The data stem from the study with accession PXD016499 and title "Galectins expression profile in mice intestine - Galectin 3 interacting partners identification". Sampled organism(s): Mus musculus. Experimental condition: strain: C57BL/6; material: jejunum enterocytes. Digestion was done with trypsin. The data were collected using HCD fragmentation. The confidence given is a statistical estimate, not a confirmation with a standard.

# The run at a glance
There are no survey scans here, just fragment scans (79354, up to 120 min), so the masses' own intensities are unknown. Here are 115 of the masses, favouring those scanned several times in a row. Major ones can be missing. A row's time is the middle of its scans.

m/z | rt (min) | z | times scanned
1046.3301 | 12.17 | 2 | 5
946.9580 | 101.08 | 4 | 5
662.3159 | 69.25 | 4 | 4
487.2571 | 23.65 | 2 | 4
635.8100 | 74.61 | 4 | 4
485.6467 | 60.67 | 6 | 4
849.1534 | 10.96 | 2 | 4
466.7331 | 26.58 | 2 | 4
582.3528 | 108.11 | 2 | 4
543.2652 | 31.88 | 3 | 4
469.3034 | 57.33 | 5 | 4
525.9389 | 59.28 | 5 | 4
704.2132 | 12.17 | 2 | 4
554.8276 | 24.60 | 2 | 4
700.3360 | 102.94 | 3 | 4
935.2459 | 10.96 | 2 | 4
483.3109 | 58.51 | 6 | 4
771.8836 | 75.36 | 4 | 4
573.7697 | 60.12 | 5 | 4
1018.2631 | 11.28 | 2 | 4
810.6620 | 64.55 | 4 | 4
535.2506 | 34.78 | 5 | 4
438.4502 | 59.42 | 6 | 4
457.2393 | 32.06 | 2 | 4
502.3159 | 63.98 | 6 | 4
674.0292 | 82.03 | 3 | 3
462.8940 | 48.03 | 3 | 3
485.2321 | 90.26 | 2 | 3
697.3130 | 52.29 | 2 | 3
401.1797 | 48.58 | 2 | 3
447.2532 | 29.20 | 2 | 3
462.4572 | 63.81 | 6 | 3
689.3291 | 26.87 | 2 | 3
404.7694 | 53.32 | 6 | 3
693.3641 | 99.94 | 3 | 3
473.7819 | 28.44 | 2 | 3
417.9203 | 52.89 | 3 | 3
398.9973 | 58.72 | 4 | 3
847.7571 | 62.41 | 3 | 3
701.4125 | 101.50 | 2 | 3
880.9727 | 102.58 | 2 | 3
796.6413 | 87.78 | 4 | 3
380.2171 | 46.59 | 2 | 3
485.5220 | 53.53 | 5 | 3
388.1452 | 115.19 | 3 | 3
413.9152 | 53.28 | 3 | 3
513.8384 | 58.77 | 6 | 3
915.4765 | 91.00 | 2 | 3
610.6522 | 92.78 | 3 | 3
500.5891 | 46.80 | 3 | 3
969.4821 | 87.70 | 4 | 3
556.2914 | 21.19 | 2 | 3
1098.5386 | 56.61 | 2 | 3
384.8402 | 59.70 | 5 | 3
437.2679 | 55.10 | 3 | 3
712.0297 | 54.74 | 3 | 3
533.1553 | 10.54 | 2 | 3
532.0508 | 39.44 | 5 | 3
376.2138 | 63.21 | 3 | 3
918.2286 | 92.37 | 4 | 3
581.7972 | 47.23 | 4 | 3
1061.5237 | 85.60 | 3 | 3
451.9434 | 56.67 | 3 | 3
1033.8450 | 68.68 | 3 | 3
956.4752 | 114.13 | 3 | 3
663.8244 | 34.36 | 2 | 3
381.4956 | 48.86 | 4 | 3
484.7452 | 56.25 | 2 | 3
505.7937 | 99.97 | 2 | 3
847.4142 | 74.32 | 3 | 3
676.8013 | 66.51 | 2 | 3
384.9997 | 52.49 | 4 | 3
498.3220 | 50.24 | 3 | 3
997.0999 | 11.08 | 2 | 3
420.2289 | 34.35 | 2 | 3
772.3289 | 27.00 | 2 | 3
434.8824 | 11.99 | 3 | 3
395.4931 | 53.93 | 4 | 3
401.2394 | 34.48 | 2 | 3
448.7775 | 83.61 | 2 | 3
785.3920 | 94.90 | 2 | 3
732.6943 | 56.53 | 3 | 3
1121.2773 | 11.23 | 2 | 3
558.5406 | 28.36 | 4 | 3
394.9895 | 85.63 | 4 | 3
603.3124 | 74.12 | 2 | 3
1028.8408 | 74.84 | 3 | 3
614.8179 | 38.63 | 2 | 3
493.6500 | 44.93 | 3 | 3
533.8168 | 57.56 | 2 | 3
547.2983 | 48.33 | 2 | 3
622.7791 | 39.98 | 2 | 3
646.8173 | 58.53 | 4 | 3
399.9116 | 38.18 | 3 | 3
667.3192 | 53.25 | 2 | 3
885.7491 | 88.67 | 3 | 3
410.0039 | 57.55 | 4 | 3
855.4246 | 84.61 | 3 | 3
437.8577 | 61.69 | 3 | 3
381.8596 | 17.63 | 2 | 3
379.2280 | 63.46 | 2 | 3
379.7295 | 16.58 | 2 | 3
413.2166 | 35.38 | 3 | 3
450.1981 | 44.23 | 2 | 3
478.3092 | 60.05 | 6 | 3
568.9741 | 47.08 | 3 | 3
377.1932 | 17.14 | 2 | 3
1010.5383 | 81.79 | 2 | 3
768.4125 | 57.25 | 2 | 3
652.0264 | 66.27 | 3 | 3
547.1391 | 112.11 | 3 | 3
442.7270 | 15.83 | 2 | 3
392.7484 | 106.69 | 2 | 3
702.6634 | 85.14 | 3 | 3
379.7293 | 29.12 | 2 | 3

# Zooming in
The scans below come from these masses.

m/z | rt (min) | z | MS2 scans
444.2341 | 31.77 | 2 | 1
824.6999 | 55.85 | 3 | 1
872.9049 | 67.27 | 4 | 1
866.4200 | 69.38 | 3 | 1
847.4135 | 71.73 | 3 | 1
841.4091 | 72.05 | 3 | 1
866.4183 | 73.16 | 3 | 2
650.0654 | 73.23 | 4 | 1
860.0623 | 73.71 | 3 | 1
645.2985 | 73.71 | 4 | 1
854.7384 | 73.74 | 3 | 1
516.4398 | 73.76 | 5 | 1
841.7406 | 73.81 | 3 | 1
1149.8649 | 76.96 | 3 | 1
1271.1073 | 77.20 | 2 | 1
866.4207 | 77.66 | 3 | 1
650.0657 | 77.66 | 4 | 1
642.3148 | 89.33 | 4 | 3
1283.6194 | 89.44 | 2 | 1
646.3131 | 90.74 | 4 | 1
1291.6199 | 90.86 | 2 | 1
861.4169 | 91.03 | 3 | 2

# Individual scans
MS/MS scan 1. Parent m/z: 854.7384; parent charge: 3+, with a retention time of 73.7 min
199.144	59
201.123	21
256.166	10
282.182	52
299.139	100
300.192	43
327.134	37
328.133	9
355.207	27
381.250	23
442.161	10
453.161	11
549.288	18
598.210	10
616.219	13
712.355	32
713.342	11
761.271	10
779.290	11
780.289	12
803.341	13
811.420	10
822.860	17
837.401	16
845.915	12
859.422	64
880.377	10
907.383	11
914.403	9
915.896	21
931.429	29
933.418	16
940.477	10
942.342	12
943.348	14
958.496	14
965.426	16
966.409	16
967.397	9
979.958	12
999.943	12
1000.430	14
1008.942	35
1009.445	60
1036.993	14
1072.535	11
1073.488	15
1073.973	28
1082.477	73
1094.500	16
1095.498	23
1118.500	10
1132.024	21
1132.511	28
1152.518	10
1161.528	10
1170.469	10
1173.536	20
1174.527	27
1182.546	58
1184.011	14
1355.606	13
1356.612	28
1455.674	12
Matches:
1) VVTVFSVADGYSENNVFYGHHAK and a sodium ion in place of a proton (+21.982 Da), position not fixed by the fragments: good
Ions assigned: {"355.207": "y3", "549.288": "y5", "712.355": "y6", "859.422": "y7", "958.496": "y8", "1072.535": "y9", "822.860": "y14++", "880.377": "y15++", "915.896": "y16++", "965.426": "y17++", "1008.942": "y18++", "1082.477": "y19++", "1132.024": "y20++", "1182.546": "y21++", "199.144": "b2", "300.192": "b3", "201.123": "y2-NH3", "907.383": "y16-NH3++", "999.943": "y18-H2O++", "1000.430": "y18-NH3++", "1073.488": "y19-H2O++", "1073.973": "y19-NH3++", "1173.536": "y21-H2O++", "282.182": "b3-H2O", "381.250": "b4-H2O", "1095.498": "b20-H2O++", "1009.445": "y18++ 13C"}

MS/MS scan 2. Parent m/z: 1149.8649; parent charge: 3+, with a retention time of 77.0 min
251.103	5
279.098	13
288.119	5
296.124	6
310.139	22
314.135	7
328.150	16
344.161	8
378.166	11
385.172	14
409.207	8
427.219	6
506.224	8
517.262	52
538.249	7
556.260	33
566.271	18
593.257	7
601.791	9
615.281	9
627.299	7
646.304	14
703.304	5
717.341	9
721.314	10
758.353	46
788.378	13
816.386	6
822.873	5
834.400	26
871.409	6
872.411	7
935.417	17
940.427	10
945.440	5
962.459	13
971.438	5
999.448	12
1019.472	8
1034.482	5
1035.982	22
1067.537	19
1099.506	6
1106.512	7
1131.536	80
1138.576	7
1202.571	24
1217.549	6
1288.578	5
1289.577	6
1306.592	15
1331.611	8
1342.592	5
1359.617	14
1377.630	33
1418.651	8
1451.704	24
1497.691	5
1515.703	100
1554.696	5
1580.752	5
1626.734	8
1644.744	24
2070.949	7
Matches:
1) DYVQSQLQGSEAAPETVEPSEAPVM(ox)AAEPTGDK: firm
Ions assigned: {"517.262": "y5", "646.304": "y6", "717.341": "y7", "788.378": "y8", "935.417": "y9", "1034.482": "y10", "1131.536": "y11", "566.271": "y11++", "1202.571": "y12", "601.791": "y12++", "1331.611": "y13", "1418.651": "y14", "1515.703": "y15", "758.353": "y15++", "1644.744": "y16", "822.873": "y16++", "872.411": "y17++", "2070.949": "y20", "1035.982": "y20++", "279.098": "b2", "378.166": "b3", "506.224": "b4", "593.257": "b5", "721.314": "b6", "834.400": "b7", "962.459": "b8", "1019.472": "b9", "1106.512": "b10", "1306.592": "b12", "1377.630": "b13", "1067.537": "y11-CH4SO", "1138.576": "y12-CH4SO", "1451.704": "y15-CH4SO", "1497.691": "y15-H2O", "1580.752": "y16-CH4SO", "1626.734": "y16-H2O", "703.304": "b6-H2O", "816.386": "b7-H2O", "945.440": "b8-NH3", "1217.549": "b11-H2O", "1288.578": "b12-H2O", "1359.617": "b13-H2O", "251.103": "a2", "288.119": "internal SEA", "296.124": "internal EPS-H2O", "310.139": "internal PET-H2O", "314.135": "internal EPS", "328.150": "internal PET", "385.172": "internal PSEA", "427.219": "internal PETV", "556.260": "internal PETVE", "615.281": "internal PVM(ox)AAE", "1289.577": "b12-H2O 13C"}

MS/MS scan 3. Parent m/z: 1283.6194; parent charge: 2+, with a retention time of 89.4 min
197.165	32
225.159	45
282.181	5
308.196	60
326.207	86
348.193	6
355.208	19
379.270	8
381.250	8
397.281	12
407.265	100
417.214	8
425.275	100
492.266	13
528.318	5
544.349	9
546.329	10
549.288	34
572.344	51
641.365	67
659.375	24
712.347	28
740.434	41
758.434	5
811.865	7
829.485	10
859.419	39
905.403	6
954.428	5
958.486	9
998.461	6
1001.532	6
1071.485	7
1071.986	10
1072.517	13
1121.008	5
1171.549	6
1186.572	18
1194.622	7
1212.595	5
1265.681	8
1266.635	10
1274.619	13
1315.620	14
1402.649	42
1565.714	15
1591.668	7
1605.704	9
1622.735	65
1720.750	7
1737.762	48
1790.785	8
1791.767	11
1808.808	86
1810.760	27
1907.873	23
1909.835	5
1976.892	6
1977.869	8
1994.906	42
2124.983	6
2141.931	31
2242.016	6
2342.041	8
Against scan 1, this peptide measures about 4.03 Da heavier. The peaks in common include scan 1's y3, y5, y6, y7, y8 and y9.
Matches:
1) (+26)-VVTVFSVADGYSENNVFYGHHAK: good
Ions assigned: {"355.208": "y3", "492.266": "y4", "549.288": "y5", "712.347": "y6", "859.419": "y7", "958.486": "y8", "1072.517": "y9", "1186.572": "y10", "1315.620": "y11", "1402.649": "y12", "1565.714": "y13", "1622.735": "y14", "811.865": "y14++", "1737.762": "y15", "1808.808": "y16", "1907.873": "y17", "954.428": "y17++", "1994.906": "y18", "2141.931": "y19", "1071.485": "y19++", "1121.008": "y20++", "2342.041": "y21", "1171.549": "y21++", "225.159": "b2", "326.207": "b3", "425.275": "b4", "572.344": "b5", "659.375": "b6", "758.434": "b7", "829.485": "b8", "1001.532": "b10", "1605.704": "y14-NH3", "1720.750": "y15-NH3", "1790.785": "y16-H2O", "1791.767": "y16-NH3", "1976.892": "y18-H2O", "1977.869": "y18-NH3", "308.196": "b3-H2O", "407.265": "b4-H2O", "641.365": "b6-H2O", "740.434": "b7-H2O", "197.165": "a2", "397.281": "a4", "544.349": "a5", "1274.619": "prec-H2O++", "348.193": "internal TVF", "1071.986": "y19++ 13C"}

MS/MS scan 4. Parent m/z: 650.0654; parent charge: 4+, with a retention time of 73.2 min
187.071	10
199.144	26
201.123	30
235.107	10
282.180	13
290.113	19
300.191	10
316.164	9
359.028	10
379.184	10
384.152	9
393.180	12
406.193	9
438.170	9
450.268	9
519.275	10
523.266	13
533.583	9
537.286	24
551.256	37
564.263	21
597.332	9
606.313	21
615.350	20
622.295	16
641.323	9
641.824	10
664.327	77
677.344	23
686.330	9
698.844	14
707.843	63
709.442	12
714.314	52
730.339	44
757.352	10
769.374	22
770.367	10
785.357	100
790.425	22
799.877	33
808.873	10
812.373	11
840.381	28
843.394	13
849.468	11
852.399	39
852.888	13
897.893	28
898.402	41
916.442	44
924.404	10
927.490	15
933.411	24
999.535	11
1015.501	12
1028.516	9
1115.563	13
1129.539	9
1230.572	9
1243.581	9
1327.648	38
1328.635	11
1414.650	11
Matches:
1) VVTVFSVADGYSENNVFYGH(cam)HAK: speculative
2) VVTVFSVADGYSENNVFYGHH(cam)AK: speculative
Ions assigned, taking the likeliest candidate: {"606.313": "y5", "769.374": "y6", "916.442": "y7", "1015.501": "y8", "1129.539": "y9", "1243.581": "y10", "622.295": "y10++", "730.339": "y12++", "840.381": "y14++", "897.893": "y15++", "933.411": "y16++", "199.144": "b2", "300.191": "b3", "201.123": "y2-NH3", "924.404": "y16-H2O++", "282.180": "b3-H2O", "615.350": "b6-H2O", "898.402": "y15++ 13C"}

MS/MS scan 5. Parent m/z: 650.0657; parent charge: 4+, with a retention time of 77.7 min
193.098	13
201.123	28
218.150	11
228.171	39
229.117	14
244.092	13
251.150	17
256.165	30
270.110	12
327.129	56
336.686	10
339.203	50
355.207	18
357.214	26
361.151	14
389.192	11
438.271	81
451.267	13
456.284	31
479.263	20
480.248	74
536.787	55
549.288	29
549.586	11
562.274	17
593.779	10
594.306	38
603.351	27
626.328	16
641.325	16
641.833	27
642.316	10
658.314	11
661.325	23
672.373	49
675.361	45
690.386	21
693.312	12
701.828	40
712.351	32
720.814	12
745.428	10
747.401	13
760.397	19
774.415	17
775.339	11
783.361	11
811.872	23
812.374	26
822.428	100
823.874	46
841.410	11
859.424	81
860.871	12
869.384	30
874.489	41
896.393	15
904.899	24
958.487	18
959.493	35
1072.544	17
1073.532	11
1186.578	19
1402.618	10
Compared with scan 3, the neutral mass is about 31.01 Da heavier. Shared peaks include that scan's y3, y5, y6, y7, y8, y10 and y14++. Moved by the same mass: that scan's b2 to 256.165, b3 to 357.214, b4 to 456.284, b5 to 603.351, b6 to 690.386.
Matches:
1) (cam)-VVTVFSVADGYSENNVFYGHHAK: fair
Ions assigned: {"218.150": "y2", "355.207": "y3", "549.288": "y5", "712.351": "y6", "859.424": "y7", "958.487": "y8", "1072.544": "y9", "1186.578": "y10", "658.314": "y11++", "701.828": "y12++", "783.361": "y13++", "811.872": "y14++", "869.384": "y15++", "904.899": "y16++", "256.165": "b2", "357.214": "b3", "456.284": "b4", "603.351": "b5", "690.386": "b6", "201.123": "y2-NH3", "693.312": "y12-NH3++", "860.871": "y15-NH3++", "896.393": "y16-NH3++", "339.203": "b3-H2O", "438.271": "b4-H2O", "672.373": "b6-H2O", "228.171": "a2", "244.092": "internal EN", "812.374": "y14++ 13C"}

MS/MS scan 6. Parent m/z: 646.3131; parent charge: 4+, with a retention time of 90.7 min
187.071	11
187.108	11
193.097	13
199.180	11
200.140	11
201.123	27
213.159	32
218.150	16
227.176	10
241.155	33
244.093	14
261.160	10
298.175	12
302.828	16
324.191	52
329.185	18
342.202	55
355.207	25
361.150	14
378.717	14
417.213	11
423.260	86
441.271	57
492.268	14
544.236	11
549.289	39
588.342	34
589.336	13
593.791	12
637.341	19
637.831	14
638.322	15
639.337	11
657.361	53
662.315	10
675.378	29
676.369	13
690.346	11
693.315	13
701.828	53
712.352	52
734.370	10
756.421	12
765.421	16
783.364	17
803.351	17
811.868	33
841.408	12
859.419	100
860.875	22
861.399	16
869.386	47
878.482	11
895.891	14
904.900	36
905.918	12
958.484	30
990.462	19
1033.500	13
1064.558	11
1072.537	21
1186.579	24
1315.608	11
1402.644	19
Against scan 3, this peptide measures about 16.00 Da heavier. Recurring here: scan 3's y6, y7, y8, y9, y10, y11, y12 and y14++. Shifted by that mass: scan 3's b2 to 241.155, b3 to 342.202, b4 to 441.271, b5 to 588.342, b6 to 675.378.
Matches:
1) (ac)-VVTVFSVADGYSENNVFYGHHAK: good
Ions assigned: {"218.150": "y2", "355.207": "y3", "492.268": "y4", "549.289": "y5", "712.352": "y6", "859.419": "y7", "958.484": "y8", "1072.537": "y9", "1186.579": "y10", "593.791": "y10++", "1315.608": "y11", "1402.644": "y12", "701.828": "y12++", "783.364": "y13++", "811.868": "y14++", "869.386": "y15++", "904.900": "y16++", "241.155": "b2", "342.202": "b3", "441.271": "b4", "588.342": "b5", "675.378": "b6", "200.140": "y2-H2O", "201.123": "y2-NH3", "693.315": "y12-NH3++", "803.351": "y14-NH3++", "860.875": "y15-NH3++", "895.891": "y16-H2O++", "324.191": "b3-H2O", "423.260": "b4-H2O", "657.361": "b6-H2O", "756.421": "b7-H2O", "213.159": "a2", "187.071": "internal AD", "187.108": "internal SV", "244.093": "internal EN"}

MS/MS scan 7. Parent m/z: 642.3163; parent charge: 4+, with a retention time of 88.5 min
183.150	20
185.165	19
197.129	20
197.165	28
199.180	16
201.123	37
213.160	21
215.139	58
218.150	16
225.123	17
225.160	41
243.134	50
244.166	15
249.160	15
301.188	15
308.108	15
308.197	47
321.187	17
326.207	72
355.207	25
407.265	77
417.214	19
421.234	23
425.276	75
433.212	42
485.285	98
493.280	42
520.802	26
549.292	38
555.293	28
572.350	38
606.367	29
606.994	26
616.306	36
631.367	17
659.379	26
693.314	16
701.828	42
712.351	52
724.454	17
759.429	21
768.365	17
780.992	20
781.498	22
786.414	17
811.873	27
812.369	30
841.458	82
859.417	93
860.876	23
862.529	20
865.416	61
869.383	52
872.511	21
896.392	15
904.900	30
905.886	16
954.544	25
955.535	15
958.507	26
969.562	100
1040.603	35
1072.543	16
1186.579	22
Same neutral mass as scan 3, at another charge. Shared peaks include scan 3's b6, y3, y5, y6, y7, y8, y10 and y14++.
Matches:
1) (+26)-VVTVFSVADGYSENNVFYGHHAK: good
Ions assigned: {"218.150": "y2", "355.207": "y3", "549.292": "y5", "712.351": "y6", "859.417": "y7", "958.507": "y8", "1072.543": "y9", "1186.579": "y10", "701.828": "y12++", "811.873": "y14++", "869.383": "y15++", "904.900": "y16++", "225.160": "b2", "326.207": "b3", "425.276": "b4", "572.350": "b5", "659.379": "b6", "201.123": "y2-NH3", "693.314": "y12-NH3++", "860.876": "y15-NH3++", "896.392": "y16-NH3++", "308.197": "b3-H2O", "407.265": "b4-H2O", "197.165": "a2", "812.369": "y14++ 13C"}

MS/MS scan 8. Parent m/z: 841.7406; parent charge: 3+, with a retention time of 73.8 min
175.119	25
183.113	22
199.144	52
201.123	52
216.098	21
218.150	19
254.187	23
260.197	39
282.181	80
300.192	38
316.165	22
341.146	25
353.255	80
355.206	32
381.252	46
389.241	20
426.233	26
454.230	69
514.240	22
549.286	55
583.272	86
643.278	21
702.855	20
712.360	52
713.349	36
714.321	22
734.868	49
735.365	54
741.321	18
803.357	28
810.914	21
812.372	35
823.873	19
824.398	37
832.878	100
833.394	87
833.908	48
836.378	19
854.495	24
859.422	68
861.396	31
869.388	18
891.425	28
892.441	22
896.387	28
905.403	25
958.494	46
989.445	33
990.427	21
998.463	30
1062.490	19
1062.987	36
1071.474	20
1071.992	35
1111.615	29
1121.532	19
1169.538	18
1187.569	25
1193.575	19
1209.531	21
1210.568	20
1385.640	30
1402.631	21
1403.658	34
Matches: unknown

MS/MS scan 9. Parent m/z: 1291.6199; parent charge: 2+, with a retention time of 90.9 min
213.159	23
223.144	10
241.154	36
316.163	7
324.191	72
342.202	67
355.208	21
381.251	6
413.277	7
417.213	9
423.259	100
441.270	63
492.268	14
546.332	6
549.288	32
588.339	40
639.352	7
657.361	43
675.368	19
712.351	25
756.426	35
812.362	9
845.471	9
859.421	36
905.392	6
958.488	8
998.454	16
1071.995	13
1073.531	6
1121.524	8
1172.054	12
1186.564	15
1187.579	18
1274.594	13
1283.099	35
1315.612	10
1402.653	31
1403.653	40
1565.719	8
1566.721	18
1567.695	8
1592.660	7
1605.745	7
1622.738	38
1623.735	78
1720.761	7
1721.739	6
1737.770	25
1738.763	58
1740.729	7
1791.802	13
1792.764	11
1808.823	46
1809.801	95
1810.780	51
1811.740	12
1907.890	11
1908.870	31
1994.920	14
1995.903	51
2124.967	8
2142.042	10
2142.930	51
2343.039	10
Same neutral mass as scan 6, in a different charge state and at about the same time. Shared peaks include scan 6's y4, y5, y6, y7, y8, y10, y11 and y12.
Matches:
1) (ac)-VVTVFSVADGYSENNVFYGHHAK: good
Ions assigned: {"355.208": "y3", "492.268": "y4", "549.288": "y5", "712.351": "y6", "859.421": "y7", "958.488": "y8", "1186.564": "y10", "1315.612": "y11", "1402.653": "y12", "1565.719": "y13", "1622.738": "y14", "1737.770": "y15", "1808.823": "y16", "1907.890": "y17", "1994.920": "y18", "241.154": "b2", "342.202": "b3", "441.270": "b4", "588.339": "b5", "675.368": "b6", "845.471": "b8", "1720.761": "y15-NH3", "1791.802": "y16-NH3", "2124.967": "y19-NH3", "223.144": "b2-H2O", "324.191": "b3-H2O", "423.259": "b4-H2O", "657.361": "b6-H2O", "756.426": "b7-H2O", "213.159": "a2", "413.277": "a4", "1283.099": "prec-NH3++", "1403.653": "y12 13C"}

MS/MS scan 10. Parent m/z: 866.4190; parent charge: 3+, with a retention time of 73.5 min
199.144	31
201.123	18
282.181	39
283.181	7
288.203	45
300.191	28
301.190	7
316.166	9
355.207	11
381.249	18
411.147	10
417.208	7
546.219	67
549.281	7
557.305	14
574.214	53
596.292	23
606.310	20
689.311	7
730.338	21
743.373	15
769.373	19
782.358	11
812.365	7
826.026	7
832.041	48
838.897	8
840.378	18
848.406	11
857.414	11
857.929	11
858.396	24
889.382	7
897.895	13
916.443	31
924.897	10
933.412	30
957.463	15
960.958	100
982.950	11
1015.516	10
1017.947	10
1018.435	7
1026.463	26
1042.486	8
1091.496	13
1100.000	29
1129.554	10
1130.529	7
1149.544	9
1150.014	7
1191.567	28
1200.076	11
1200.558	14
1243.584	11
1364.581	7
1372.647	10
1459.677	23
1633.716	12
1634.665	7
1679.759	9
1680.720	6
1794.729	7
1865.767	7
Compared with scan 1, this peptide measures about 35.04 Da heavier. Shared peaks include that scan's b2, b3 and y3. Shifted by that mass, divided by the ion's charge: that scan's y14++ to 840.378, y15++ to 897.895, y16++ to 933.412, y17++ to 982.950, y18++ to 1026.463.
Matches:
1) VVTVFSVADGYSENNVFYGH(cam)HAK: good
Ions assigned: {"355.207": "y3", "549.281": "y4", "606.310": "y5", "769.373": "y6", "916.443": "y7", "1015.516": "y8", "1129.554": "y9", "1243.584": "y10", "1372.647": "y11", "1459.677": "y12", "730.338": "y12++", "1679.759": "y14", "840.378": "y14++", "897.895": "y15++", "933.412": "y16++", "982.950": "y17++", "1026.463": "y18++", "1100.000": "y19++", "1149.544": "y20++", "199.144": "b2", "300.191": "b3", "201.123": "y2-NH3", "889.382": "y15-NH3++", "924.897": "y16-NH3++", "1017.947": "y18-NH3++", "1091.496": "y19-NH3++", "282.181": "b3-H2O", "381.249": "b4-H2O"}

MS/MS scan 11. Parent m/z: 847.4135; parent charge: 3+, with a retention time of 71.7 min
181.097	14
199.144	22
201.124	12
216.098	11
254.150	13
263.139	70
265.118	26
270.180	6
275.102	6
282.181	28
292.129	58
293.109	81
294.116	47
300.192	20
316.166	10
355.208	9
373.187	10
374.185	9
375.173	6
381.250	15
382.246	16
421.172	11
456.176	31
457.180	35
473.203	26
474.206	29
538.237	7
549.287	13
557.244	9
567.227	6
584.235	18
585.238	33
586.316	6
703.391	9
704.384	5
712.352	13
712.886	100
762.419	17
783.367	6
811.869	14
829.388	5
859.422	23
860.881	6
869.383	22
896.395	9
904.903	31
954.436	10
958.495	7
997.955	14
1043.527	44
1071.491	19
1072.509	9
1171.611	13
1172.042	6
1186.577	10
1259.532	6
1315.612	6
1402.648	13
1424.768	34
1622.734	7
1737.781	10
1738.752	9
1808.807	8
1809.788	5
Compared with scan 10, this peptide measures about 57.02 Da lighter. Recurring here: scan 10's b2, b3 and y3. Shifted by that mass: scan 10's y5 to 549.287, y6 to 712.352, y7 to 859.422, y8 to 958.495, y10 to 1186.577.
Matches:
1) VVTVFSVADGYSENNVFYGHHAK: firm
Ions assigned: {"355.208": "y3", "549.287": "y5", "712.352": "y6", "859.422": "y7", "958.495": "y8", "1186.577": "y10", "1315.612": "y11", "1402.648": "y12", "783.367": "y13++", "1622.734": "y14", "811.869": "y14++", "1737.781": "y15", "869.383": "y15++", "1808.807": "y16", "904.903": "y16++", "954.436": "y17++", "997.955": "y18++", "1071.491": "y19++", "199.144": "b2", "300.192": "b3", "201.124": "y2-NH3", "860.881": "y15-NH3++", "896.395": "y16-NH3++", "282.181": "b3-H2O", "381.250": "b4-H2O"}
Probable co-eluting peptide: AVVPGVKPQDWISAAR [z=2] - b3 270.180, y6 703.391, y9 1043.527, y13 1424.768

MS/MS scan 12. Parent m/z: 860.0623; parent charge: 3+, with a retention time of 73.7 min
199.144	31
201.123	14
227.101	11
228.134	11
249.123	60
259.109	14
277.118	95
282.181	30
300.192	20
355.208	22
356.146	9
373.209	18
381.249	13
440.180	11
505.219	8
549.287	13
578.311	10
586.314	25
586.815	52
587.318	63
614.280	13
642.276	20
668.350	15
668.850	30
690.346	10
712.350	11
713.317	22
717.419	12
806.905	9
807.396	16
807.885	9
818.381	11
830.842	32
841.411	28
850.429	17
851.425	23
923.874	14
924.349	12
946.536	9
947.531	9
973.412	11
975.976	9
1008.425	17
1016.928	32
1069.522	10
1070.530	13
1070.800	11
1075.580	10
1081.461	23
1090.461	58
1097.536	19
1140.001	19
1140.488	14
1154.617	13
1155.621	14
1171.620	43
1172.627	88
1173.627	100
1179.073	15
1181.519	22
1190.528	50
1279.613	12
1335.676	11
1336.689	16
Matches:
1) VVTVFSVADGYSENNVFYGHHAK + a potassium ion in place of a proton (+37.956 Da) (site open): tentative
Ions assigned: {"355.208": "y3", "549.287": "y5", "712.350": "y6", "830.842": "y14++", "923.874": "y16++", "973.412": "y17++", "1016.928": "y18++", "1090.461": "y19++", "1140.001": "y20++", "1190.528": "y21++", "199.144": "b2", "300.192": "b3", "201.123": "y2-NH3", "1008.425": "y18-NH3++", "1081.461": "y19-H2O++", "1181.519": "y21-H2O++", "282.181": "b3-H2O", "381.249": "b4-H2O", "505.219": "internal FYGH"}

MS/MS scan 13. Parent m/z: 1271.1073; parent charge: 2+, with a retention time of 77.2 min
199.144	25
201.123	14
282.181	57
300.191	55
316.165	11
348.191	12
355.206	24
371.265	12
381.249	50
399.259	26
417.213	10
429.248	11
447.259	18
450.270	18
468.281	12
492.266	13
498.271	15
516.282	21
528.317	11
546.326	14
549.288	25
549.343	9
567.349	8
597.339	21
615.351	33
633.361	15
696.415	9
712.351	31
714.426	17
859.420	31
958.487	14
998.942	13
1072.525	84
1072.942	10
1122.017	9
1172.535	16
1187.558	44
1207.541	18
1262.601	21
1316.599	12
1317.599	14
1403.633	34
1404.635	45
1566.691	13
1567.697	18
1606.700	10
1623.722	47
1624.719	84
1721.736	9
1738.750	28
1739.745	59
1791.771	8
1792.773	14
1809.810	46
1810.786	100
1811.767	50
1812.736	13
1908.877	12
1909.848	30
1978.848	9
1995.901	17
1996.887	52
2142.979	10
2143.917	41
Relative to scan 11, this peptide measures about 0.98 Da heavier. Recurring here: scan 11's b2, b3, y3, y5, y6, y7 and y8. Shifted by that mass: scan 11's y10 to 1187.558, y11 to 1316.599, y12 to 1403.633, y14 to 1623.722, y15 to 1738.750.
Matches:
1) VVTVFSVADGYSEN(deam)NVFYGHHAK: good
2) VVTVFSVADGYSENN(deam)VFYGHHAK: speculative
Ions assigned, taking the likeliest candidate: {"355.206": "y3", "492.266": "y4", "549.288": "y5", "712.351": "y6", "859.420": "y7", "958.487": "y8", "1072.525": "y9", "1187.558": "y10", "1316.599": "y11", "1403.633": "y12", "1566.691": "y13", "1623.722": "y14", "1738.750": "y15", "1995.901": "y18", "199.144": "b2", "300.191": "b3", "399.259": "b4", "546.326": "b5", "633.361": "b6", "201.123": "y2-NH3", "1606.700": "y14-NH3", "1721.736": "y15-NH3", "1791.771": "y16-H2O", "1792.773": "y16-NH3", "1978.848": "y18-NH3", "282.181": "b3-H2O", "381.249": "b4-H2O", "528.317": "b5-H2O", "615.351": "b6-H2O", "714.426": "b7-H2O", "371.265": "a4", "1262.601": "prec-NH3++", "348.191": "internal TVF", "447.259": "internal VTVF", "1317.599": "y11 13C", "1404.635": "y12 13C", "1567.697": "y13 13C", "1624.719": "y14 13C"}

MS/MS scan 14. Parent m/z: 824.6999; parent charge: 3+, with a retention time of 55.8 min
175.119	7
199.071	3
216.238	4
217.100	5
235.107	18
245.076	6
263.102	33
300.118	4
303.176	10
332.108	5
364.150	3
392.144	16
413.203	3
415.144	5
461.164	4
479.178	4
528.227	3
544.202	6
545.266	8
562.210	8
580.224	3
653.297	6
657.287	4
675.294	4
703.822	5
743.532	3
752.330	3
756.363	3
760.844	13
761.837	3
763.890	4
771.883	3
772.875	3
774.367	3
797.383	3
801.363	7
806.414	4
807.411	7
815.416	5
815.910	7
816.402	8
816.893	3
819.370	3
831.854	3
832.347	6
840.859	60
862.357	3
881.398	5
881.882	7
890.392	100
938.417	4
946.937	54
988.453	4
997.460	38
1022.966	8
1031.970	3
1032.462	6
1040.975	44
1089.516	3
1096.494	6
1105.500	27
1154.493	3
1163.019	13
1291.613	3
Matches:
1) FDESTIVC(cam)NTSEGGRW(ox)GQEQR: fair
Ions assigned: {"175.119": "y1", "303.176": "y2", "819.370": "y6", "1089.516": "y9", "545.266": "y9++", "653.297": "y11++", "703.822": "y12++", "760.844": "y13++", "840.859": "y14++", "890.392": "y15++", "946.937": "y16++", "997.460": "y17++", "1040.975": "y18++", "1105.500": "y19++", "1163.019": "y20++", "263.102": "b2", "392.144": "b3", "479.178": "b4", "580.224": "b5", "801.363": "y6-H2O", "752.330": "y13-NH3++", "831.854": "y14-H2O++", "832.347": "y14-NH3++", "881.882": "y15-NH3++", "938.417": "y16-NH3++", "988.453": "y17-H2O++", "1031.970": "y18-H2O++", "1032.462": "y18-NH3++", "1096.494": "y19-H2O++", "1154.493": "y20-NH3++", "461.164": "b4-H2O", "562.210": "b5-H2O", "675.294": "b6-H2O", "774.367": "b7-H2O", "235.107": "a2", "364.150": "a3", "245.076": "internal DE", "332.108": "internal DES"}

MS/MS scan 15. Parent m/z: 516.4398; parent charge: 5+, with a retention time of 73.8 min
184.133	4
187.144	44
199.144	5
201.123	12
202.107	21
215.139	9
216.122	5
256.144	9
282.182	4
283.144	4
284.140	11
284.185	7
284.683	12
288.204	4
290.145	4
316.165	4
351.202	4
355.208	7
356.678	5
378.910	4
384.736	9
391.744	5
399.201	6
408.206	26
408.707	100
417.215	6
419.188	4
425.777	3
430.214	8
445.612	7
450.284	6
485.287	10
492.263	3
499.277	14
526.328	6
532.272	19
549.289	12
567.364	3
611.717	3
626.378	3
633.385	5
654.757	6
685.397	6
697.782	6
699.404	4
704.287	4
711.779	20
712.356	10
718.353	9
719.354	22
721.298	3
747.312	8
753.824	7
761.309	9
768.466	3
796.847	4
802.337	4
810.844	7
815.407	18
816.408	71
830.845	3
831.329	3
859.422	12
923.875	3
Matches:
1) VVTVFSVADGYSENNVFYGHHAK, carrying a calcium ion in place of two protons (+37.947 Da) at an undetermined site: tentative
Ions assigned: {"355.208": "y3", "492.263": "y4", "549.289": "y5", "712.356": "y6", "356.678": "y6++", "859.422": "y7", "430.214": "y7++", "802.337": "y13++", "830.845": "y14++", "923.875": "y16++", "199.144": "b2", "201.123": "y2-NH3", "282.182": "b3-H2O"}

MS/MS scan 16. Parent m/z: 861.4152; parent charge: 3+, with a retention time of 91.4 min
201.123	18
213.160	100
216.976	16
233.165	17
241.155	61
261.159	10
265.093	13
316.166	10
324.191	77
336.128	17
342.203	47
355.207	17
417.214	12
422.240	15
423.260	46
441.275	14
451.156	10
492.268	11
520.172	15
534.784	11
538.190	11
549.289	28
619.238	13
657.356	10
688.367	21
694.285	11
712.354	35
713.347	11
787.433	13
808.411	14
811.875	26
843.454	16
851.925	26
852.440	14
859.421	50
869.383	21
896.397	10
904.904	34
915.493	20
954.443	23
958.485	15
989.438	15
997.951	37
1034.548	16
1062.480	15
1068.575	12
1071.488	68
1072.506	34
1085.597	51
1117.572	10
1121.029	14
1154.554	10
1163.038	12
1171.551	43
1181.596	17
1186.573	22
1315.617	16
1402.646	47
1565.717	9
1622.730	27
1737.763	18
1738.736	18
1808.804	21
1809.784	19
The same neutral mass as scan 6, at another charge. Shared peaks include that scan's y7, y8, y10, y11, y12, y14++, y15++ and y16++.
Matches:
1) (ac)-VVTVFSVADGYSENNVFYGHHAK: fair
Ions assigned: {"355.207": "y3", "492.268": "y4", "549.289": "y5", "712.354": "y6", "859.421": "y7", "958.485": "y8", "1186.573": "y10", "1315.617": "y11", "1402.646": "y12", "1565.717": "y13", "1622.730": "y14", "811.875": "y14++", "1737.763": "y15", "869.383": "y15++", "1808.804": "y16", "904.904": "y16++", "954.443": "y17++", "997.951": "y18++", "1071.488": "y19++", "1121.029": "y20++", "1171.551": "y21++", "241.155": "b2", "342.203": "b3", "441.275": "b4", "201.123": "y2-NH3", "896.397": "y16-NH3++", "989.438": "y18-NH3++", "1062.480": "y19-H2O++", "1163.038": "y21-NH3++", "324.191": "b3-H2O", "423.260": "b4-H2O", "657.356": "b6-H2O", "213.160": "a2"}

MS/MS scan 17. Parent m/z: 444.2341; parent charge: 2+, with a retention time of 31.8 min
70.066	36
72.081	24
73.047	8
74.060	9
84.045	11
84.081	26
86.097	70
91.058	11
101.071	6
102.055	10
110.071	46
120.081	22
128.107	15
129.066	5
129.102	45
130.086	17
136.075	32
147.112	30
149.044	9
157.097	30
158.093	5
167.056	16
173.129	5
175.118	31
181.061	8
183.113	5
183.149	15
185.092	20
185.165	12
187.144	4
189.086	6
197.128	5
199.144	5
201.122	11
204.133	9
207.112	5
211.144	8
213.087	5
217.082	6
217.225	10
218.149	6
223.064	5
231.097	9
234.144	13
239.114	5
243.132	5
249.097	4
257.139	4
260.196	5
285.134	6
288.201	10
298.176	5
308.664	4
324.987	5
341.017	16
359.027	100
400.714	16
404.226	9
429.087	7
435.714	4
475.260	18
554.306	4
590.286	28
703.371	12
Matches:
1) SPLDAAASR: firm
Ions assigned: {"175.118": "y1", "404.226": "y4", "475.260": "y5", "590.286": "y6", "703.371": "y7", "400.714": "y8++", "185.092": "b2", "298.176": "b3", "158.093": "y1-NH3", "157.097": "a2", "435.714": "prec-NH3++", "70.066": "Imm-P", "86.097": "Imm-L/I"}

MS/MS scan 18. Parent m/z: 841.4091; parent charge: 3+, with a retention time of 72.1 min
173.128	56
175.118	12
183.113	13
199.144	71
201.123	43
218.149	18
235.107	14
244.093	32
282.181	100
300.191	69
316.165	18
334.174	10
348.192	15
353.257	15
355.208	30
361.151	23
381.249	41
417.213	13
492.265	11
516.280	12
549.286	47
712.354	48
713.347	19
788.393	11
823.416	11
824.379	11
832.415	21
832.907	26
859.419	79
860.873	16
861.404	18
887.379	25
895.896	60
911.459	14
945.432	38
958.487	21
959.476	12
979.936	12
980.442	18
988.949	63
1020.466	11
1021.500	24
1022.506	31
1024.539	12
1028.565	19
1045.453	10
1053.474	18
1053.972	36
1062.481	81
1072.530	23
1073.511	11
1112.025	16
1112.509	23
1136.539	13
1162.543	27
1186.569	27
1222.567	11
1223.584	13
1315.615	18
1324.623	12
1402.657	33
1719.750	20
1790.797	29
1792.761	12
Against scan 11, the neutral mass is about 18.01 Da lighter. Recurring here: scan 11's y3, y5, y6, y7, y8, y10, y11 and y12. Moved by the same mass, divided by the ion's charge: scan 11's y15 to 1719.750, y16 to 1790.797, y16++ to 895.896, y17++ to 945.432, y18++ to 988.949.
Matches:
1) VVTVFSVAD(-h2o)GYSENNVFYGHHAK: good
Ions assigned: {"218.149": "y2", "355.208": "y3", "492.265": "y4", "549.286": "y5", "712.354": "y6", "859.419": "y7", "958.487": "y8", "1072.530": "y9", "1186.569": "y10", "1315.615": "y11", "1402.657": "y12", "1719.750": "y15", "1790.797": "y16", "895.896": "y16++", "945.432": "y17++", "988.949": "y18++", "1062.481": "y19++", "1112.025": "y20++", "1162.543": "y21++", "199.144": "b2", "300.191": "b3", "201.123": "y2-NH3", "887.379": "y16-NH3++", "979.936": "y18-H2O++", "980.442": "y18-NH3++", "1053.474": "y19-H2O++", "1053.972": "y19-NH3++", "282.181": "b3-H2O", "381.249": "b4-H2O", "235.107": "internal FS", "244.093": "internal EN", "316.165": "internal VFS-H2O", "334.174": "internal VFS", "348.192": "internal TVF"}

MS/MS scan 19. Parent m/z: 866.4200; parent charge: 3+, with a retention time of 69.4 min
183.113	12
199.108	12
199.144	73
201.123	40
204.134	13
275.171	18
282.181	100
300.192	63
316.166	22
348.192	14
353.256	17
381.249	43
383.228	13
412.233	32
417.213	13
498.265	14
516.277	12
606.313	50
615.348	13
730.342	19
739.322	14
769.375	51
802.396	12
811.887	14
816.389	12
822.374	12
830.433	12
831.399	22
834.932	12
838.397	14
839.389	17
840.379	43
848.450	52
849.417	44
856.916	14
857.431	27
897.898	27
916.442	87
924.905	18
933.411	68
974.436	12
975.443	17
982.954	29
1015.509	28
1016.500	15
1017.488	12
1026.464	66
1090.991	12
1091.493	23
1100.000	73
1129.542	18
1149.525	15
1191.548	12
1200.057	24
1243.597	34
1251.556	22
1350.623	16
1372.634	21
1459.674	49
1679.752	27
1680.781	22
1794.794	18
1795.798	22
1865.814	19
Matches: no peptide assigned

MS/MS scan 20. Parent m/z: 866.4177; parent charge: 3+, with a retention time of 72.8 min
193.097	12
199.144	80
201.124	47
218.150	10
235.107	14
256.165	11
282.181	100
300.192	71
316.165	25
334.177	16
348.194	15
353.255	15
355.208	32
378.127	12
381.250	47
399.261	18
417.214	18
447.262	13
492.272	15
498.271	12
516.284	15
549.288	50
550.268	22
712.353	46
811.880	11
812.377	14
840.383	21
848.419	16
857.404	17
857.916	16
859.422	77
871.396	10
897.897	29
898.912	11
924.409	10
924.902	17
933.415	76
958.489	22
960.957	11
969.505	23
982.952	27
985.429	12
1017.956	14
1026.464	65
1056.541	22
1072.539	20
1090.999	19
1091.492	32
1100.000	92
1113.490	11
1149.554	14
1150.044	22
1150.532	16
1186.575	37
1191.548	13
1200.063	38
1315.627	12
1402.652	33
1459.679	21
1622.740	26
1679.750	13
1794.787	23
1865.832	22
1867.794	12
Matches:
1) VVTVFSVAD(cam)GYSENNVFYGHHAK: speculative
2) VVTVFSVADGYSE(cam)NNVFYGHHAK: speculative
Ions assigned, taking the likeliest candidate: {"218.150": "y2", "355.208": "y3", "492.272": "y4", "549.288": "y5", "712.353": "y6", "859.422": "y7", "958.489": "y8", "1072.539": "y9", "1186.575": "y10", "1315.627": "y11", "1402.652": "y12", "1622.740": "y14", "811.880": "y14++", "1794.787": "y15", "897.897": "y15++", "1865.832": "y16", "933.415": "y16++", "982.952": "y17++", "1026.464": "y18++", "1100.000": "y19++", "1200.063": "y21++", "199.144": "b2", "300.192": "b3", "399.261": "b4", "201.124": "y2-NH3", "924.409": "y16-H2O++", "924.902": "y16-NH3++", "1017.956": "y18-NH3++", "1090.999": "y19-H2O++", "1091.492": "y19-NH3++", "1191.548": "y21-NH3++", "282.181": "b3-H2O", "381.250": "b4-H2O", "235.107": "internal FS", "316.165": "internal VFS-H2O", "334.177": "internal VFS", "348.194": "internal TVF", "447.262": "internal VTVF", "812.377": "y14++ 13C"}

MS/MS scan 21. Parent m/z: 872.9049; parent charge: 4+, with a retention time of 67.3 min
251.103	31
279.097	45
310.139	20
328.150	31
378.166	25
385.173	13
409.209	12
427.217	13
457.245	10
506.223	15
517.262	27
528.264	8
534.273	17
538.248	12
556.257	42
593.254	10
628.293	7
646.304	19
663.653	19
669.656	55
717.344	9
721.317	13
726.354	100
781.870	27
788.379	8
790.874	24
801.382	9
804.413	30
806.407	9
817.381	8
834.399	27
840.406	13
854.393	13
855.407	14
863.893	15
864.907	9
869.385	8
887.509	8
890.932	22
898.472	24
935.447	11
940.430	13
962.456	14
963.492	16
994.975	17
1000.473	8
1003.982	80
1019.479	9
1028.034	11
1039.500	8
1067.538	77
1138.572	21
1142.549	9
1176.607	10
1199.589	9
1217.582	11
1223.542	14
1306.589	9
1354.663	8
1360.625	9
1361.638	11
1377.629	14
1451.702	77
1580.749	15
Matches:
1) DYVQSQLQGSEAAPETVEPSEAPVM(cam)AAEPTGDK: speculative
2) DYVQSQLQGSEAAPETVEPSE(cam)APVMAAEPTGDK: speculative
Ions assigned, taking the likeliest candidate: {"517.262": "y5", "646.304": "y6", "717.344": "y7", "788.379": "y8", "279.097": "b2", "378.166": "b3", "506.223": "b4", "593.254": "b5", "721.317": "b6", "834.399": "b7", "962.456": "b8", "1019.479": "b9", "1306.589": "b12", "1377.629": "b13", "628.293": "y6-H2O", "251.103": "a2", "806.407": "a7", "310.139": "internal PET-H2O", "328.150": "internal PET", "385.173": "internal PSEA", "427.217": "internal PETV", "556.257": "internal PETVE"}

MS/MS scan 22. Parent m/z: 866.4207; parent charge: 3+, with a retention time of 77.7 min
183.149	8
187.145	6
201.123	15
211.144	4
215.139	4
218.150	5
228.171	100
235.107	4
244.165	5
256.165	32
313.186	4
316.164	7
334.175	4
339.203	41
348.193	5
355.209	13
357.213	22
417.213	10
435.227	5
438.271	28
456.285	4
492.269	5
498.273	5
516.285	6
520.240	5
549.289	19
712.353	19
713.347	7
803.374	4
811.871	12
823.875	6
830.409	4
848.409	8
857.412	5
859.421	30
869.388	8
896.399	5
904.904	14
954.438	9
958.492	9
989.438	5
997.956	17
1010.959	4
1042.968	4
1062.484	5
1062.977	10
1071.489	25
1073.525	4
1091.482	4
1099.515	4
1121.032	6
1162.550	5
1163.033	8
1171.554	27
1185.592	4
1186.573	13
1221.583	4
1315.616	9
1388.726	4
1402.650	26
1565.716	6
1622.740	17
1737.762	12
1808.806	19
Against scan 11, the neutral mass is about 57.02 Da heavier. The peaks in common include scan 11's y14++, y15, y15++, y16, y16++, y17++, y18++ and y19++. Moved by the same mass: scan 11's b2 to 256.165, b3 to 357.213.
Matches:
1) (cam)-VVTVFSVADGYSENNVFYGHHAK: fair
Ions assigned: {"218.150": "y2", "355.209": "y3", "492.269": "y4", "549.289": "y5", "712.353": "y6", "859.421": "y7", "958.492": "y8", "1186.573": "y10", "1315.616": "y11", "1402.650": "y12", "1565.716": "y13", "1622.740": "y14", "811.871": "y14++", "1737.762": "y15", "869.388": "y15++", "1808.806": "y16", "904.904": "y16++", "954.438": "y17++", "997.956": "y18++", "1071.489": "y19++", "1121.032": "y20++", "1171.554": "y21++", "256.165": "b2", "357.213": "b3", "456.285": "b4", "201.123": "y2-NH3", "896.399": "y16-NH3++", "989.438": "y18-NH3++", "1062.484": "y19-H2O++", "1062.977": "y19-NH3++", "1162.550": "y21-H2O++", "1163.033": "y21-NH3++", "339.203": "b3-H2O", "438.271": "b4-H2O", "228.171": "a2", "235.107": "internal FS", "316.164": "internal VFS-H2O", "334.175": "internal VFS", "348.193": "internal TVF", "435.227": "internal TVFS"}

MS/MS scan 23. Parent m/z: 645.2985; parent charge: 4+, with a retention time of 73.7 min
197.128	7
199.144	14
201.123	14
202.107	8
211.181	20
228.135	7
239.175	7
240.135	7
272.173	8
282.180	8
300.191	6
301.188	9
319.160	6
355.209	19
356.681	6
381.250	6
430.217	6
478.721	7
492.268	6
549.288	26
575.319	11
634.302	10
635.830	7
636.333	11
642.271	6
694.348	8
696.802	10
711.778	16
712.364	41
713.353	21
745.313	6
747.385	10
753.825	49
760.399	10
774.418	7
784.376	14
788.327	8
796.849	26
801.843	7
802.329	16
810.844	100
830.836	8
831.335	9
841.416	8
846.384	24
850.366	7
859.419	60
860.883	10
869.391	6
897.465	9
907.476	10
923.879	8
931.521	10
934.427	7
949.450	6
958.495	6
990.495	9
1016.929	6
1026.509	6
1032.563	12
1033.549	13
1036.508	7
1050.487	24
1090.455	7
Relative to scan 10, the neutral mass is about 19.07 Da lighter. The peaks in common include that scan's b2, b3 and y3. Moved by the same mass, divided by the ion's charge: scan 10's y14++ to 830.836, y16++ to 923.879, y18++ to 1016.929, y19++ to 1090.455.
Matches:
1) VVTVFSVADGYSENNVFYGHHAK with a calcium ion in place of two protons (+37.947 Da) (unlocalised): good
Ions assigned: {"355.209": "y3", "492.268": "y4", "549.288": "y5", "712.364": "y6", "356.681": "y6++", "859.419": "y7", "430.217": "y7++", "958.495": "y8", "802.329": "y13++", "830.836": "y14++", "923.879": "y16++", "1016.929": "y18++", "1090.455": "y19++", "199.144": "b2", "300.191": "b3", "201.123": "y2-NH3", "282.180": "b3-H2O", "381.250": "b4-H2O", "831.335": "y14++ 13C"}

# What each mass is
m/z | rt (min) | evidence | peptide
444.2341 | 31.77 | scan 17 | SPLDAAASR
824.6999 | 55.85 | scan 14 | FDESTIVC(cam)NTSEGGRW(ox)GQEQR (uncertain)
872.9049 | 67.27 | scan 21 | DYVQSQLQGSEAAPETVEPSEAPVM(cam)AAEPTGDK (only a guess)
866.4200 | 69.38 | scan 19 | unknown
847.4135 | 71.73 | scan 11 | VVTVFSVADGYSENNVFYGHHAK
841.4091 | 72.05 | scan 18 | VVTVFSVAD(-h2o)GYSENNVFYGHHAK
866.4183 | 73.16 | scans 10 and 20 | VVTVFSVADGYSENNVFYGH(cam)HAK
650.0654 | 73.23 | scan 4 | VVTVFSVADGYSENNVFYGH(cam)HAK (only a guess)
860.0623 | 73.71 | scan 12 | VVTVFSVADGYSENNVFYGHHAK + a potassium ion in place of a proton (+37.956 Da) (site open) (only a guess)
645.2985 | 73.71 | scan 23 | VVTVFSVADGYSENNVFYGHHAK and a calcium ion in place of two protons (+37.947 Da), position not fixed by the fragments
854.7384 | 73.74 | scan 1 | VVTVFSVADGYSENNVFYGHHAK with a sodium ion in place of a proton (+21.982 Da); the site is not settled
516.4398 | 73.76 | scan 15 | VVTVFSVADGYSENNVFYGHHAK with a calcium ion in place of two protons (+37.947 Da) (unlocalised) (only a guess)
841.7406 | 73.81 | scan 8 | unknown
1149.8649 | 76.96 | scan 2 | DYVQSQLQGSEAAPETVEPSEAPVM(ox)AAEPTGDK
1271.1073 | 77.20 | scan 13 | VVTVFSVADGYSEN(deam)NVFYGHHAK (site uncertain)
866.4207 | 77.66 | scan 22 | (cam)-VVTVFSVADGYSENNVFYGHHAK (uncertain)
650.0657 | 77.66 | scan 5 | (cam)-VVTVFSVADGYSENNVFYGHHAK (uncertain)
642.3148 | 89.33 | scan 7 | (+26)-VVTVFSVADGYSENNVFYGHHAK
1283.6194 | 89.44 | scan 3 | (+26)-VVTVFSVADGYSENNVFYGHHAK
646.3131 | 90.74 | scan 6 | (ac)-VVTVFSVADGYSENNVFYGHHAK
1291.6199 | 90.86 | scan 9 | (ac)-VVTVFSVADGYSENNVFYGHHAK
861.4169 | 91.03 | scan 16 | (ac)-VVTVFSVADGYSENNVFYGHHAK (uncertain)